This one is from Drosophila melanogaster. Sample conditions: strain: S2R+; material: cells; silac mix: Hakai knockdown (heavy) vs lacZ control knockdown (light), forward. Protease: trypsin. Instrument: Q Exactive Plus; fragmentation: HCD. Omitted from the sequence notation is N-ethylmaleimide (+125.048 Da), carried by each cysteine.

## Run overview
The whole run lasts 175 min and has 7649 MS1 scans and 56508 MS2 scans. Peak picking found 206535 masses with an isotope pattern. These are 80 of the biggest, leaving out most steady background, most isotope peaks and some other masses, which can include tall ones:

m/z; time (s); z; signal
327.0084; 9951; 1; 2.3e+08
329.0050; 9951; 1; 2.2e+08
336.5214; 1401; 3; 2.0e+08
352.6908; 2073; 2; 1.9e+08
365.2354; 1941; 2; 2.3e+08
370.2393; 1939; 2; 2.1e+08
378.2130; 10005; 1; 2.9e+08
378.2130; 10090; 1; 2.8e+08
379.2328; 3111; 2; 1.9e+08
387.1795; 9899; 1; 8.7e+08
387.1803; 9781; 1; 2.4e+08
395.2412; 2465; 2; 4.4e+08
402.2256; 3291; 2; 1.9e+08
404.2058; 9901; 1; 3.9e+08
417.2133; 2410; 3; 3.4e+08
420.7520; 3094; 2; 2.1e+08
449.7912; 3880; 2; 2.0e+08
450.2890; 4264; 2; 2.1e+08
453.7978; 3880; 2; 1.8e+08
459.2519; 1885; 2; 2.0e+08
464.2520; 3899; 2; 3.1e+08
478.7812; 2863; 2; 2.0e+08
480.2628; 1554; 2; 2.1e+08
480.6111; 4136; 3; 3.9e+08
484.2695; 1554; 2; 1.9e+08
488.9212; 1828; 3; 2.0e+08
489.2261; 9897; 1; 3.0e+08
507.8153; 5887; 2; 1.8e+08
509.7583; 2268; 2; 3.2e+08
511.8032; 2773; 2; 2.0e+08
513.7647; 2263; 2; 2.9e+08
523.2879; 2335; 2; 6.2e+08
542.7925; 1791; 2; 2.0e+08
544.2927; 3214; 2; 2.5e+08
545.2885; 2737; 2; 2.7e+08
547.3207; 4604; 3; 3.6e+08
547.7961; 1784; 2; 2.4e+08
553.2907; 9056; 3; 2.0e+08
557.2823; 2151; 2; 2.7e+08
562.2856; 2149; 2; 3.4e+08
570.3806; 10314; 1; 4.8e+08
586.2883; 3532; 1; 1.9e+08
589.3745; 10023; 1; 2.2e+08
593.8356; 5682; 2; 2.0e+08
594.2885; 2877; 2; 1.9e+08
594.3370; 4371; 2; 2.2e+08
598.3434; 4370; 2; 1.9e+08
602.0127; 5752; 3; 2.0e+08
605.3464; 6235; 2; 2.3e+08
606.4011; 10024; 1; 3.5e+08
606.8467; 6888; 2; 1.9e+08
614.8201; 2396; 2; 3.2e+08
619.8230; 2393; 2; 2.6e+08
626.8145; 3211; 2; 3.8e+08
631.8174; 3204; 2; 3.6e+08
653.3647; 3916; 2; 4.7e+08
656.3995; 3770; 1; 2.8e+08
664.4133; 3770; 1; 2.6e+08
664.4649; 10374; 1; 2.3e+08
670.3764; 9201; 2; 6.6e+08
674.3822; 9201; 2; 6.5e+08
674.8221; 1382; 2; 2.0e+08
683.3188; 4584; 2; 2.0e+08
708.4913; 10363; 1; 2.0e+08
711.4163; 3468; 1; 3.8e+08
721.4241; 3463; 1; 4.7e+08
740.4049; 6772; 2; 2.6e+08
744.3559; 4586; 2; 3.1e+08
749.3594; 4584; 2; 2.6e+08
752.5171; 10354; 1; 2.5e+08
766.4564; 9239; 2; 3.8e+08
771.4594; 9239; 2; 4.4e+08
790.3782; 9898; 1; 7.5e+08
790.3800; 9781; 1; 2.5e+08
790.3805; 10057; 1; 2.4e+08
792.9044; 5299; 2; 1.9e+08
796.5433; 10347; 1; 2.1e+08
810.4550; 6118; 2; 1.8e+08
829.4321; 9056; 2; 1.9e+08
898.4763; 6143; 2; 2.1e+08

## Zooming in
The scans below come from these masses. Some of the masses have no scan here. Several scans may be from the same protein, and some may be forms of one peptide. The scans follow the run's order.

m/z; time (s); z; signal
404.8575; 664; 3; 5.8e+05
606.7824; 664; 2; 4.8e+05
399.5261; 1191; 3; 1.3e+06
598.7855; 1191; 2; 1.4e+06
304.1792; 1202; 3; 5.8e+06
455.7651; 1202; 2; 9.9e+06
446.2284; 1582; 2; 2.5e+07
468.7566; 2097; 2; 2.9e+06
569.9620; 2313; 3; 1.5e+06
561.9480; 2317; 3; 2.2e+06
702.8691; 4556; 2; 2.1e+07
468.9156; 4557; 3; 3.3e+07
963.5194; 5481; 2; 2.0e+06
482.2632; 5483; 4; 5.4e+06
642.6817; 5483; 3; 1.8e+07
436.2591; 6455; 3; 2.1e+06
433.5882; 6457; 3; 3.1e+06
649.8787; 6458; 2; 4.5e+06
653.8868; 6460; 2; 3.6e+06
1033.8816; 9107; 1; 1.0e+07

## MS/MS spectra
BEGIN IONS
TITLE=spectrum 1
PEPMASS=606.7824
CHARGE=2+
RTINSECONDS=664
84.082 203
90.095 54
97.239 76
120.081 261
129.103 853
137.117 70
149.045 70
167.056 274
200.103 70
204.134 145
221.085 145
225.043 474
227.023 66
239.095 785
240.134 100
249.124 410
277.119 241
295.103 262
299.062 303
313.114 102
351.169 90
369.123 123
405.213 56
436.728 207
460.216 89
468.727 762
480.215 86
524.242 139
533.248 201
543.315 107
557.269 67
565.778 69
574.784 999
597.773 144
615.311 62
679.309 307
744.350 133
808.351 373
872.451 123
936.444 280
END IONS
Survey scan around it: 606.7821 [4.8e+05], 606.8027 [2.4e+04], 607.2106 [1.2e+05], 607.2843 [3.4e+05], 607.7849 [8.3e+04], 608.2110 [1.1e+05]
Peak assignments:
574.784: p-CH4SO(2+)
129.103: y1-H2O
468.727: y8(2+)
249.124: a2
808.351: y7
679.309: y6
936.444: y8
120.081: imm F
277.119: b2
436.728: y8-CH4SO(2+)
84.082: imm K-NH3
533.248: y9(2+)
204.134: y2
597.773: p-H2O(2+)
524.242: y9-H2O(2+)
744.350: y7-CH4SO
872.451: y8-CH4SO
351.169: y3
460.216: y8-NH3(2+)
480.215: y4
615.311: y6-CH4SO
405.213: b3
Suggested sequence: FEKEAQEM[Oxidation]GK
Assignment confidence: 99%
Source protein: Elongation factor 1-alpha 1 (eEF1alpha1, P08736) (or a close relative)

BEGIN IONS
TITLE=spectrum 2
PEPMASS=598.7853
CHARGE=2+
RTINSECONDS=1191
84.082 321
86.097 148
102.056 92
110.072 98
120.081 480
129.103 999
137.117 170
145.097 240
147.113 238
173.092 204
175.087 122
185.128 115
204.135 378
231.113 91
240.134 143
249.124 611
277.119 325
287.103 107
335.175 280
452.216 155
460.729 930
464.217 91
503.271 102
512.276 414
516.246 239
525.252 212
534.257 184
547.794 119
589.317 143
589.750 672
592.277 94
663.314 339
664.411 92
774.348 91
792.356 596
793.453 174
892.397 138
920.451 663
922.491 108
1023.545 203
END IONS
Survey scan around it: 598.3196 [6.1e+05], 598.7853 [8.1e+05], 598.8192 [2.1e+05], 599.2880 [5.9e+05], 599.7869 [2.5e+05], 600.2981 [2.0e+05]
Relative to scan 1, the neutral mass is about 15.99 Da lighter. Shared peaks include scan 1's b2 and y2. Shifted by that mass: that scan's y3 to 335.175, y4 to 464.217, y6 to 663.314, y7 to 792.356, y8 to 920.451.
Peak assignments:
129.103: y1-H2O
460.729: y8(2+)
920.451: y8
249.124: a2
792.356: y7
120.081: imm F
204.135: y2
663.314: y6
277.119: b2
84.082: imm K-NH3
335.175: y3
516.246: b4-H2O
147.113: y1
525.252: y9(2+)
534.257: b4
452.216: y8-NH3(2+)
592.277: y5
102.056: imm E
464.217: y4
774.348: y7-H2O
Suggested sequence: FEKEAQEMGK
Assignment confidence: 99%
Source protein: Elongation factor 1-alpha 1 (eEF1alpha1, P08736) (or a close relative)

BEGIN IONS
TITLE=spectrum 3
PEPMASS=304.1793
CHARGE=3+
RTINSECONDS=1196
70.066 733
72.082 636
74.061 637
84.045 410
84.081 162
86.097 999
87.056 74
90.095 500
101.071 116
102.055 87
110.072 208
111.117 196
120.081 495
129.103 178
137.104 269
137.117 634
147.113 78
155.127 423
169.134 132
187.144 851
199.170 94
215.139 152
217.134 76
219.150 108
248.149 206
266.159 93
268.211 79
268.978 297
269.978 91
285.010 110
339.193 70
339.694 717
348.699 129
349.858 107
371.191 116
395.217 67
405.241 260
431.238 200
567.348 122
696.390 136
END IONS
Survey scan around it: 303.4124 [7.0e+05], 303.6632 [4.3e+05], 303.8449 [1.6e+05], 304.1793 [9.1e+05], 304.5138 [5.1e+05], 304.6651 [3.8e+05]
Peak assignments:
86.097: imm L/I
187.144: a2
339.694: y5-H2O(2+)
74.061: a1
137.117: y1-H2O
120.081: imm F
155.127: y1
84.045: imm E-H2O
405.241: y6(2+)
431.238: y3
215.139: b2
696.390: y5
348.699: y5(2+)
567.348: y4
266.159: y2-H2O
102.055: imm E
Suggested sequence: TIEK[Label:13C(6)15N(2)]FEK[Label:13C(6)15N(2)]
Assignment confidence: 99%
Source protein: Elongation factor 1-alpha 1 (eEF1alpha1, P08736) (or a close relative)

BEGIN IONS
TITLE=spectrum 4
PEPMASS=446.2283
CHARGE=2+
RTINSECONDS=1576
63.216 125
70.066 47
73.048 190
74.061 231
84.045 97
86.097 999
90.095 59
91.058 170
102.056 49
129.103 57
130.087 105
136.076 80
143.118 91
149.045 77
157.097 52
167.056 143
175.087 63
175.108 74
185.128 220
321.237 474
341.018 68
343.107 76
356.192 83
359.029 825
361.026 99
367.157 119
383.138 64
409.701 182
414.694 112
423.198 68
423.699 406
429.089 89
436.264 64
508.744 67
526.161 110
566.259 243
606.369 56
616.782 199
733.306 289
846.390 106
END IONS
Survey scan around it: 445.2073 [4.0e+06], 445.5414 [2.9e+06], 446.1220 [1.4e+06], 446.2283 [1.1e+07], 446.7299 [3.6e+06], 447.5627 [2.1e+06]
Peak assignments:
86.097: imm L/I
321.237: y2
185.128: y1
343.107: b3
436.264: y3
606.369: y5
Suggested sequence: CGGIDK[Label:13C(6)15N(2)]R[Label:13C(6)15N(4)]
Assignment confidence: 99%
Source protein: Elongation factor 1-alpha 1 (eEF1alpha1, P08736) (or a close relative)

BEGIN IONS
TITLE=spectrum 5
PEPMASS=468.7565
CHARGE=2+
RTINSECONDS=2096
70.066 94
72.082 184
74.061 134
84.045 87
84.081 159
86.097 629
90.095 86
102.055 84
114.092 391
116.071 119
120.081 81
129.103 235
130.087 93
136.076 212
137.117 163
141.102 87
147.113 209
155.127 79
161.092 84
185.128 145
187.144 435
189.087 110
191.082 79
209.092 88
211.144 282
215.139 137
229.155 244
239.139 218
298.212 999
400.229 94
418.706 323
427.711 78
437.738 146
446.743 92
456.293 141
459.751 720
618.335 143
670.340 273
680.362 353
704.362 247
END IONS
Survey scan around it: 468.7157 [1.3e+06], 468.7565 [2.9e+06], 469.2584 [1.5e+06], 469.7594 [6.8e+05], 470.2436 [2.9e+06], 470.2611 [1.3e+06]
Peak assignments:
459.751: p-H2O(2+)
86.097: imm L/I
680.362: y5
229.155: a2
129.103: y1-H2O
239.139: b2-H2O
147.113: y1
84.081: imm K-NH3
74.061: imm T
116.071: a1
130.087: y1-NH3
84.045: imm E-H2O
102.055: imm E
120.081: imm F
Suggested sequence: [Acetyl]-TIEKFEK
Assignment confidence: 25%
Next best: other, 75%
Source protein: Elongation factor 1-alpha 1 (eEF1alpha1, P08736) (or a close relative), if the peptide is right

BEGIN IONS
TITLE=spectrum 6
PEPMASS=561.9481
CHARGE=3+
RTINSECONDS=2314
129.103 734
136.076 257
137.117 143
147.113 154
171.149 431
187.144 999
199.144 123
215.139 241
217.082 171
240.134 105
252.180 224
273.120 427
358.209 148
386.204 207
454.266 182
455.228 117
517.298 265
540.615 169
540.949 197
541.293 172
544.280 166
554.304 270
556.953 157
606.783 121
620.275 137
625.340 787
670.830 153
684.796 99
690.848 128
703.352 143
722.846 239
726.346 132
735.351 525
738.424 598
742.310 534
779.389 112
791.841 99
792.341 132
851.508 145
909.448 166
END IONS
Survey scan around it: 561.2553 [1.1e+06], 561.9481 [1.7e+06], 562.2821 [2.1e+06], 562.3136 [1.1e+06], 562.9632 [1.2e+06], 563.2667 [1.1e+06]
Peak assignments:
187.144: a2
129.103: y1-H2O
735.351: y12(2+)
215.139: b2
540.949: p-CH4SO(3+) isotope
454.266: b4-H2O
540.615: p-CH4SO(3+)
147.113: y1
670.830: y11(2+)
703.352: y12-CH4SO(2+)
726.346: y12-H2O(2+)
606.783: y10(2+)
Suggested sequence: TIEKFEKEAQEM[Oxidation]GK
Assignment confidence: 90%
Source protein: Elongation factor 1-alpha 1 (eEF1alpha1, P08736) (or a close relative)

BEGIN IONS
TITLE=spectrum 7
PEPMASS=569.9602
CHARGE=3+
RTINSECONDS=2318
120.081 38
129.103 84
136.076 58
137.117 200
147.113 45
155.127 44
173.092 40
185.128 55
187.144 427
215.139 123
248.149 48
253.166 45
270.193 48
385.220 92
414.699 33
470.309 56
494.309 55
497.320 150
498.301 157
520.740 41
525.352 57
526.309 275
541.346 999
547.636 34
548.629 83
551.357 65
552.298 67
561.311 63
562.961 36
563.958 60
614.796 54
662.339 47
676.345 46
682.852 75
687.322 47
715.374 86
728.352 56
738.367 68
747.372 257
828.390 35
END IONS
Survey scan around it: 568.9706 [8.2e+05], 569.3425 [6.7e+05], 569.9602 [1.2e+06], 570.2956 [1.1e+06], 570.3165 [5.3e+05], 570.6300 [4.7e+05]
Relative to scan 6, the neutral mass is about 24.04 Da heavier. Shared peaks include that scan's b2. Shifted by that mass, divided by the ion's charge: that scan's y11(2+) to 682.852, y12(2+) to 747.372.
Peak assignments:
187.144: a2
526.309: internal-IEK[Label:13C(6)15N(2)]F
747.372: y12(2+)
137.117: y1-H2O
215.139: b2
715.374: y12-CH4SO(2+)
548.629: p-CH4SO(3+)
682.852: y11(2+)
738.367: y12-H2O(2+)
563.958: p-H2O(3+)
614.796: y10(2+)
687.322: y6
155.127: y1
120.081: imm F
Suggested sequence: TIEK[Label:13C(6)15N(2)]FEK[Label:13C(6)15N(2)]EAQEM[Oxidation]GK[Label:13C(6)15N(2)]
Assignment confidence: 70%
Next best: other, 30%
Source protein: Elongation factor 1-alpha 1 (eEF1alpha1, P08736) (or a close relative), if the peptide is right

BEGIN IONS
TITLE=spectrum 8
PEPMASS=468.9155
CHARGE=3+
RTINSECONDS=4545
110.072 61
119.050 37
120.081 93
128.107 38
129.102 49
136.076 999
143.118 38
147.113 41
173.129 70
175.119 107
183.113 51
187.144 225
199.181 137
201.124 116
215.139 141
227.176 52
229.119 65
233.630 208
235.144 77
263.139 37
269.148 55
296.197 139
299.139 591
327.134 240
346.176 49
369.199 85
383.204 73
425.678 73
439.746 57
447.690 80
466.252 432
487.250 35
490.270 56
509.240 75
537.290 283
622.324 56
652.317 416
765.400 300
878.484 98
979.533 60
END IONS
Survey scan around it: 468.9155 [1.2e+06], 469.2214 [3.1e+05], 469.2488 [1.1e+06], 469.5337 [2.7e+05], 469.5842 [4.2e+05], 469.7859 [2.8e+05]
Peak assignments:
136.076: imm Y
299.139: a2
466.252: y4
652.317: y6
765.400: y7
537.290: y5
327.134: b2
187.144: internal-TI-CO
233.630: y4(2+)
215.139: internal-TI
199.181: internal-II-CO
201.124: internal-VT
175.119: y1
878.484: y8
369.199: y3
235.144: internal-YV-CO
509.240: b4-H2O
383.204: y7(2+)
173.129: internal-VT-CO
229.119: internal-ID
110.072: imm H
979.533: y9
439.746: y8(2+)
622.324: b5-H2O
490.270: y9(2+)
269.148: y5(2+)
227.176: internal-II
183.113: internal-VT-H2O
263.139: internal-YV
Suggested sequence: YYVTIIDAPGHR
Assignment confidence: 99%
Source protein: Elongation factor 1-alpha 1 (eEF1alpha1, P08736) (or a close relative)

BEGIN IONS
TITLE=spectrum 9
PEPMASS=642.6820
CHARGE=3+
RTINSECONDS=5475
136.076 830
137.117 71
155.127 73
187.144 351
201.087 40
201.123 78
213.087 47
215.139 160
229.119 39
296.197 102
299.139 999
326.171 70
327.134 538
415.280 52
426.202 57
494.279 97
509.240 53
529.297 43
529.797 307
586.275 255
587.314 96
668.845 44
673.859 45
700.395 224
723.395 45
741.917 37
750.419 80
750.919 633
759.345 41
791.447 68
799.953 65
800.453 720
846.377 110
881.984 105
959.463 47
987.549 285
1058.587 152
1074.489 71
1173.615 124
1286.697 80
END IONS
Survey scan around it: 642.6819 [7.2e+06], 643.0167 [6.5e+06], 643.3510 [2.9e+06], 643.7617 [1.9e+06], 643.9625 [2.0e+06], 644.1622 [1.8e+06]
Compared with scan 8, this peptide measures about 521.30 Da heavier. Recurring here: scan 8's b2. Shifted by that mass, divided by the ion's charge: scan 8's y4 to 987.549 (y8 here), y4(2+) to 494.279 (y8(2+) here), y5 to 1058.587 (y9 here), y5(2+) to 529.797 (y9(2+) here), y6 to 1173.615 (y10 here).
Peak assignments:
299.139: a2
136.076: imm Y
800.453: y14(2+)
750.919: y13(2+)
327.134: b2
187.144: internal-TI-CO
529.797: y9(2+)
987.549: y8
700.395: y12(2+)
215.139: internal-TI
1058.587: y9
1173.615: y10
881.984: y15(2+)
494.279: y8(2+)
587.314: y10(2+)
1286.697: y11
201.123: internal-VT
155.127: y1
137.117: y1-H2O
791.447: y14-H2O(2+)
426.202: b3
509.240: b4-H2O
415.280: y3
229.119: internal-ID
741.917: y13-H2O(2+)
Suggested sequence: YYVTIIDAPGHR[Label:13C(6)15N(4)]DFIK[Label:13C(6)15N(2)]
Assignment confidence: 99%
Source protein: Elongation factor 1-alpha 1 (eEF1alpha1, P08736) (or a close relative)

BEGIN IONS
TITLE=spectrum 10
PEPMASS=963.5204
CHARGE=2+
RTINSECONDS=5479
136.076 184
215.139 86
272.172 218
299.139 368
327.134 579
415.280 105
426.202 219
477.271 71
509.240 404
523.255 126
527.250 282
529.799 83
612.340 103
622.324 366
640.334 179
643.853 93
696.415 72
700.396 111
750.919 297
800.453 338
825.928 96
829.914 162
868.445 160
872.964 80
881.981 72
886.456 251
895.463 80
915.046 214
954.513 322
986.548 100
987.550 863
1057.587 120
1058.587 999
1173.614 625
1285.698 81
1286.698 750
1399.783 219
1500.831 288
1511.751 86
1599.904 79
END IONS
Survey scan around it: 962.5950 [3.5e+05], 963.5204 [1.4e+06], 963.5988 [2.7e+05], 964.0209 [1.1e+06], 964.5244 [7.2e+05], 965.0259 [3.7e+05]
Same neutral mass as scan 9, in a different charge state and at about the same time. The peaks in common include that scan's y9, y9(2+), y10, y11, y12(2+), y13(2+), y14(2+) and y15(2+).
Peak assignments:
1058.587: y9
987.550: y8
1286.698: y11
1173.614: y10
327.134: b2
509.240: b4-H2O
299.139: a2
622.324: b5-H2O
800.453: y14(2+)
954.513: p-H2O(2+)
750.919: y13(2+)
1500.831: y13
527.250: b4
886.456: b15(2+)
426.202: b3
1399.783: y12
136.076: imm Y
640.334: b5
829.914: b14(2+)
868.445: b7
700.396: y12(2+)
415.280: y3
612.340: a5
643.853: y11(2+)
1511.751: b13
215.139: internal-TI
529.799: y9(2+)
1599.904: y14
881.981: y15(2+)
696.415: y5
477.271: internal-YVTI
Suggested sequence: YYVTIIDAPGHR[Label:13C(6)15N(4)]DFIK[Label:13C(6)15N(2)]
Assignment confidence: 99%
Source protein: Elongation factor 1-alpha 1 (eEF1alpha1, P08736) (or a close relative)

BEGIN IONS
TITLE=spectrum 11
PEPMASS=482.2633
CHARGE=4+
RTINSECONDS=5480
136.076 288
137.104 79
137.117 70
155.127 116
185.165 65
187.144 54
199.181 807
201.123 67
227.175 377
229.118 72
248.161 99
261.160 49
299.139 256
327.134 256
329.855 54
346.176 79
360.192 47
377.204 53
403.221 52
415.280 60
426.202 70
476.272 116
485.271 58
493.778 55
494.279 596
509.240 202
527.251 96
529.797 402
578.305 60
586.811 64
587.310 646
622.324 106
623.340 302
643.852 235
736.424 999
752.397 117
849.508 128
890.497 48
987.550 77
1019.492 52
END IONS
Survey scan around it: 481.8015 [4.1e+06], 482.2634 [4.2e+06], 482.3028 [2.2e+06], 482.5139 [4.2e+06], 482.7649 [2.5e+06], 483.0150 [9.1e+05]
Same neutral mass as scan 9, at another charge and at about the same time. Shared peaks include scan 9's b2, b3, y1, y3, y8, y8(2+), y9(2+) and y10(2+).
Peak assignments:
199.181: internal-II-CO
587.310: y10(2+)
494.279: y8(2+)
529.797: y9(2+)
227.175: internal-II
136.076: imm Y
327.134: b2
299.139: a2
643.852: y11(2+)
509.240: b4-H2O
155.127: y1
622.324: b5-H2O
527.251: b4
987.550: y8
229.118: internal-ID
137.117: y1-H2O
426.202: b3
201.123: internal-VT
578.305: y10-H2O(2+)
415.280: y3
485.271: y8-H2O(2+)
329.855: y8(3+)
261.160: internal-FI
890.497: y7
Suggested sequence: YYVTIIDAPGHR[Label:13C(6)15N(4)]DFIK[Label:13C(6)15N(2)]
Assignment confidence: 99%
Source protein: Elongation factor 1-alpha 1 (eEF1alpha1, P08736) (or a close relative)

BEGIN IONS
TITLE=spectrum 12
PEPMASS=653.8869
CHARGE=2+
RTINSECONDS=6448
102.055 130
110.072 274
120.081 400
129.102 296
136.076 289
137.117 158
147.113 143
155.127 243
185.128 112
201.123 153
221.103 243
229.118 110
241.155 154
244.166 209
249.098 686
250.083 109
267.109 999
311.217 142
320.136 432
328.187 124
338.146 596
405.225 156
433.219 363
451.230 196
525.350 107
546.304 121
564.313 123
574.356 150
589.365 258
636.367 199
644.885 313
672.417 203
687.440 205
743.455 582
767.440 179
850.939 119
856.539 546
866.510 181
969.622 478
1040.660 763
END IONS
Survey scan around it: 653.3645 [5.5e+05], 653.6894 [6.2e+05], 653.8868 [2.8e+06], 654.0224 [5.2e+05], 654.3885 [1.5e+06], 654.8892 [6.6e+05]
Peak assignments:
267.109: b2
1040.660: y10
249.098: b2-H2O
338.146: b3
743.455: y7
856.539: y8
969.622: y9
320.136: b3-H2O
120.081: imm F
433.219: b4-H2O
644.885: p-H2O(2+)
110.072: imm H
589.365: y11(2+)
155.127: y1
672.417: y6
451.230: b4
137.117: y1-H2O
311.217: y3
102.055: a1
564.313: b5
546.304: b5-H2O
185.128: internal-AL
525.350: y5
Suggested sequence: EHALLAFTLGVK[Label:13C(6)15N(2)]
Assignment confidence: 99%
Source protein: Elongation factor 1-alpha 1 (eEF1alpha1, P08736) (or a close relative)

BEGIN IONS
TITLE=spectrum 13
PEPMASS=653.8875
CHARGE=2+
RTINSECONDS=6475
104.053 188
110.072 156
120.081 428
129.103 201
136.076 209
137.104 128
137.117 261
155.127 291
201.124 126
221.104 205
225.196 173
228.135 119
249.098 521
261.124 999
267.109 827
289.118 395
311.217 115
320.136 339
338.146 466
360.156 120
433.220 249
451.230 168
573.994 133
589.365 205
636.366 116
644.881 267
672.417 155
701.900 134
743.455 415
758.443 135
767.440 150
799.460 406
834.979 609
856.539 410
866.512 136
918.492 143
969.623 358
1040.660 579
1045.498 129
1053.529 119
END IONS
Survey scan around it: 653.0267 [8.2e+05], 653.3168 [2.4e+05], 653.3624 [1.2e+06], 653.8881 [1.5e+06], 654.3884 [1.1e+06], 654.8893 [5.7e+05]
Same precursor as scan 12 and at about the same time. Shared peaks include that scan's y1, y3, y6, y7, y8, y9, y10 and y11(2+).
Peak assignments:
267.109: b2
1040.660: y10
249.098: b2-H2O
338.146: b3
120.081: imm F
743.455: y7
856.539: y8
969.623: y9
320.136: b3-H2O
155.127: y1
644.881: p-H2O(2+)
137.117: y1-H2O
433.220: b4-H2O
589.365: y11(2+)
451.230: b4
110.072: imm H
672.417: y6
311.217: y3
Suggested sequence: EHALLAFTLGVK[Label:13C(6)15N(2)]
Assignment confidence: 99%
Source protein: Elongation factor 1-alpha 1 (eEF1alpha1, P08736) (or a close relative)

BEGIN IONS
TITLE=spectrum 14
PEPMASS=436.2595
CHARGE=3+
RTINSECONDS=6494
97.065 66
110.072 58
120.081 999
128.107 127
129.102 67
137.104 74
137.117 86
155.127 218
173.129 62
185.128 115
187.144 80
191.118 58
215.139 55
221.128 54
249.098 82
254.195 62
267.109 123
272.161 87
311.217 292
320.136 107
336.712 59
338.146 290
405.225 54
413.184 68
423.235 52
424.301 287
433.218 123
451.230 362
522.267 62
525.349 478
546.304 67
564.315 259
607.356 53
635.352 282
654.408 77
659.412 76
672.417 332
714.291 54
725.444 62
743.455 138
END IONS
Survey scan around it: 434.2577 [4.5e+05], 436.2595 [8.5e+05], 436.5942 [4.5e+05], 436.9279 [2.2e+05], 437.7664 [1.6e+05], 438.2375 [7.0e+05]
The same neutral mass as scan 12, at another charge. Recurring here: scan 12's b3, b4, b5, y1, y3, y5, y6 and y7.
Peak assignments:
120.081: imm F
525.349: y5
451.230: b4
672.417: y6
311.217: y3
338.146: b3
424.301: y4
635.352: b6
564.315: b5
155.127: y1
743.455: y7
433.218: b4-H2O
267.109: b2
185.128: internal-AL
320.136: b3-H2O
272.161: internal-TLG
137.117: y1-H2O
249.098: b2-H2O
187.144: internal-TL-CO
654.408: y6-H2O
546.304: b5-H2O
725.444: y7-H2O
254.195: y2
336.712: y6(2+)
110.072: imm H
215.139: internal-TL
607.356: a6
423.235: a4
Suggested sequence: EHALLAFTLGVK[Label:13C(6)15N(2)]
Assignment confidence: 99%
Source protein: Elongation factor 1-alpha 1 (eEF1alpha1, P08736) (or a close relative)

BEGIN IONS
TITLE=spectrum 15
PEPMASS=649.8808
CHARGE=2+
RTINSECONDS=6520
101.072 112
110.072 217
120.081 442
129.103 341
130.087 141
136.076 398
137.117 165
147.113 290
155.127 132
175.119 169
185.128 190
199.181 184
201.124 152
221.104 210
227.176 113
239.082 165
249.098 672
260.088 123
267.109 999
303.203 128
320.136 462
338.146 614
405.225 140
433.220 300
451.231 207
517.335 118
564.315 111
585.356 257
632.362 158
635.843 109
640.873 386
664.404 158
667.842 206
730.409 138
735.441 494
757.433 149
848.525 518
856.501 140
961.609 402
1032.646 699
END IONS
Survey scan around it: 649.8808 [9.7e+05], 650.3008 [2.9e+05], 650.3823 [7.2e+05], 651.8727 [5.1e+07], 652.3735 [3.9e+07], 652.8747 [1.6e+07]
Relative to scan 14, this peptide measures about 8.01 Da lighter. Recurring here: that scan's b2, b3, b4 and b5. Moved by the same mass: scan 14's y1 to 147.113, y3 to 303.203, y5 to 517.335, y6 to 664.404, y7 to 735.441.
Peak assignments:
267.109: b2
1032.646: y10
249.098: b2-H2O
338.146: b3
848.525: y8
735.441: y7
320.136: b3-H2O
120.081: imm F
961.609: y9
640.873: p-H2O(2+)
129.103: y1-H2O
433.220: b4-H2O
147.113: y1
585.356: y11(2+)
110.072: imm H
451.231: b4
185.128: internal-AL
199.181: internal-LL-CO
664.404: y6
130.087: y1-NH3
303.203: y3
517.335: y5
227.176: internal-LL
564.315: b5
Suggested sequence: EHALLAFTLGVK
Assignment confidence: 99%
Source protein: Elongation factor 1-alpha 1 (eEF1alpha1, P08736) (or a close relative)

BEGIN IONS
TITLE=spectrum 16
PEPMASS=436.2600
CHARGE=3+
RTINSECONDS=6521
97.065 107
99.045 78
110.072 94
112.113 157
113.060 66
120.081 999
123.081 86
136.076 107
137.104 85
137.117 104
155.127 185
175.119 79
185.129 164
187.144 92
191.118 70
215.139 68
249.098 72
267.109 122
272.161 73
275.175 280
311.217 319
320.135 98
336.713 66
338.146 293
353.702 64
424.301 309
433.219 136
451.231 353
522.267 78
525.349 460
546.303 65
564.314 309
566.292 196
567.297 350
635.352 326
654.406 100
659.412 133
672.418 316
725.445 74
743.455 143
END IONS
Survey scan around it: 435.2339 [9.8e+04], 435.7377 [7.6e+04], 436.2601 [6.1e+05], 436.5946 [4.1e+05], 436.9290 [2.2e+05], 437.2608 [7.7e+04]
The same neutral mass as scan 12, in a different charge state. Shared peaks include that scan's b3, b4, b5, y1, y3, y5, y6 and y7.
Peak assignments:
120.081: imm F
525.349: y5
451.231: b4
635.352: b6
311.217: y3
672.418: y6
564.314: b5
424.301: y4
338.146: b3
155.127: y1
185.129: internal-AL
743.455: y7
433.219: b4-H2O
267.109: b2
137.117: y1-H2O
654.406: y6-H2O
320.135: b3-H2O
110.072: imm H
187.144: internal-TL-CO
725.445: y7-H2O
272.161: internal-TLG
249.098: b2-H2O
215.139: internal-TL
336.713: y6(2+)
546.303: b5-H2O
Suggested sequence: EHALLAFTLGVK[Label:13C(6)15N(2)]
Assignment confidence: 99%
Source protein: Elongation factor 1-alpha 1 (eEF1alpha1, P08736) (or a close relative)

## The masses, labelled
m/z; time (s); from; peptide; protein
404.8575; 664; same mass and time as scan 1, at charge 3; FEKEAQEM[Oxidation]GK; eEF1alpha1 (or a close relative)
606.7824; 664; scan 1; FEKEAQEM[Oxidation]GK; eEF1alpha1 (or a close relative)
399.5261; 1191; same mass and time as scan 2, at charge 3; FEKEAQEMGK; eEF1alpha1 (or a close relative)
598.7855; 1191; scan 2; FEKEAQEMGK; eEF1alpha1 (or a close relative)
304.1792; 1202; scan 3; TIEK[Label:13C(6)15N(2)]FEK[Label:13C(6)15N(2)]; eEF1alpha1 (or a close relative)
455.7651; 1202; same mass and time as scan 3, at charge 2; TIEK[Label:13C(6)15N(2)]FEK[Label:13C(6)15N(2)]; eEF1alpha1 (or a close relative)
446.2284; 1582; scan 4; CGGIDK[Label:13C(6)15N(2)]R[Label:13C(6)15N(4)]; eEF1alpha1 (or a close relative)
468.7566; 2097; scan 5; [Acetyl]-TIEKFEK (only a guess); eEF1alpha1 (or a close relative), if the peptide is right
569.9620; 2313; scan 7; TIEK[Label:13C(6)15N(2)]FEK[Label:13C(6)15N(2)]EAQEM[Oxidation]GK[Label:13C(6)15N(2)] (uncertain); eEF1alpha1 (or a close relative), if the peptide is right
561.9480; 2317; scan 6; TIEKFEKEAQEM[Oxidation]GK; eEF1alpha1 (or a close relative)
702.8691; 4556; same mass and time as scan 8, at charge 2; YYVTIIDAPGHR; eEF1alpha1 (or a close relative)
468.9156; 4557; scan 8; YYVTIIDAPGHR; eEF1alpha1 (or a close relative)
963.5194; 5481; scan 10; YYVTIIDAPGHR[Label:13C(6)15N(4)]DFIK[Label:13C(6)15N(2)]; eEF1alpha1 (or a close relative)
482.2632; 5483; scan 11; YYVTIIDAPGHR[Label:13C(6)15N(4)]DFIK[Label:13C(6)15N(2)]; eEF1alpha1 (or a close relative)
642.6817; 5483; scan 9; YYVTIIDAPGHR[Label:13C(6)15N(4)]DFIK[Label:13C(6)15N(2)]; eEF1alpha1 (or a close relative)
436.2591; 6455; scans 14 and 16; EHALLAFTLGVK[Label:13C(6)15N(2)]; eEF1alpha1 (or a close relative)
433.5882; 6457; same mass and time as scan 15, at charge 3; EHALLAFTLGVK; eEF1alpha1 (or a close relative)
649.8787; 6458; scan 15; EHALLAFTLGVK; eEF1alpha1 (or a close relative)
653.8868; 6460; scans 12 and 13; EHALLAFTLGVK[Label:13C(6)15N(2)]; eEF1alpha1 (or a close relative)
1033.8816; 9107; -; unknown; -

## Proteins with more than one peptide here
- Scans 1, 2, 3, 4, 6, 8, 9, 10, 11, 12, 13, 14, 15 and 16: 7 peptides of Elongation factor 1-alpha 1 (eEF1alpha1, P08736). These scans cover residues 31-51, 85-100 and 135-146 of its 463 residues. Each could also come from a close relative. Scans 5 and 7 may belong here too.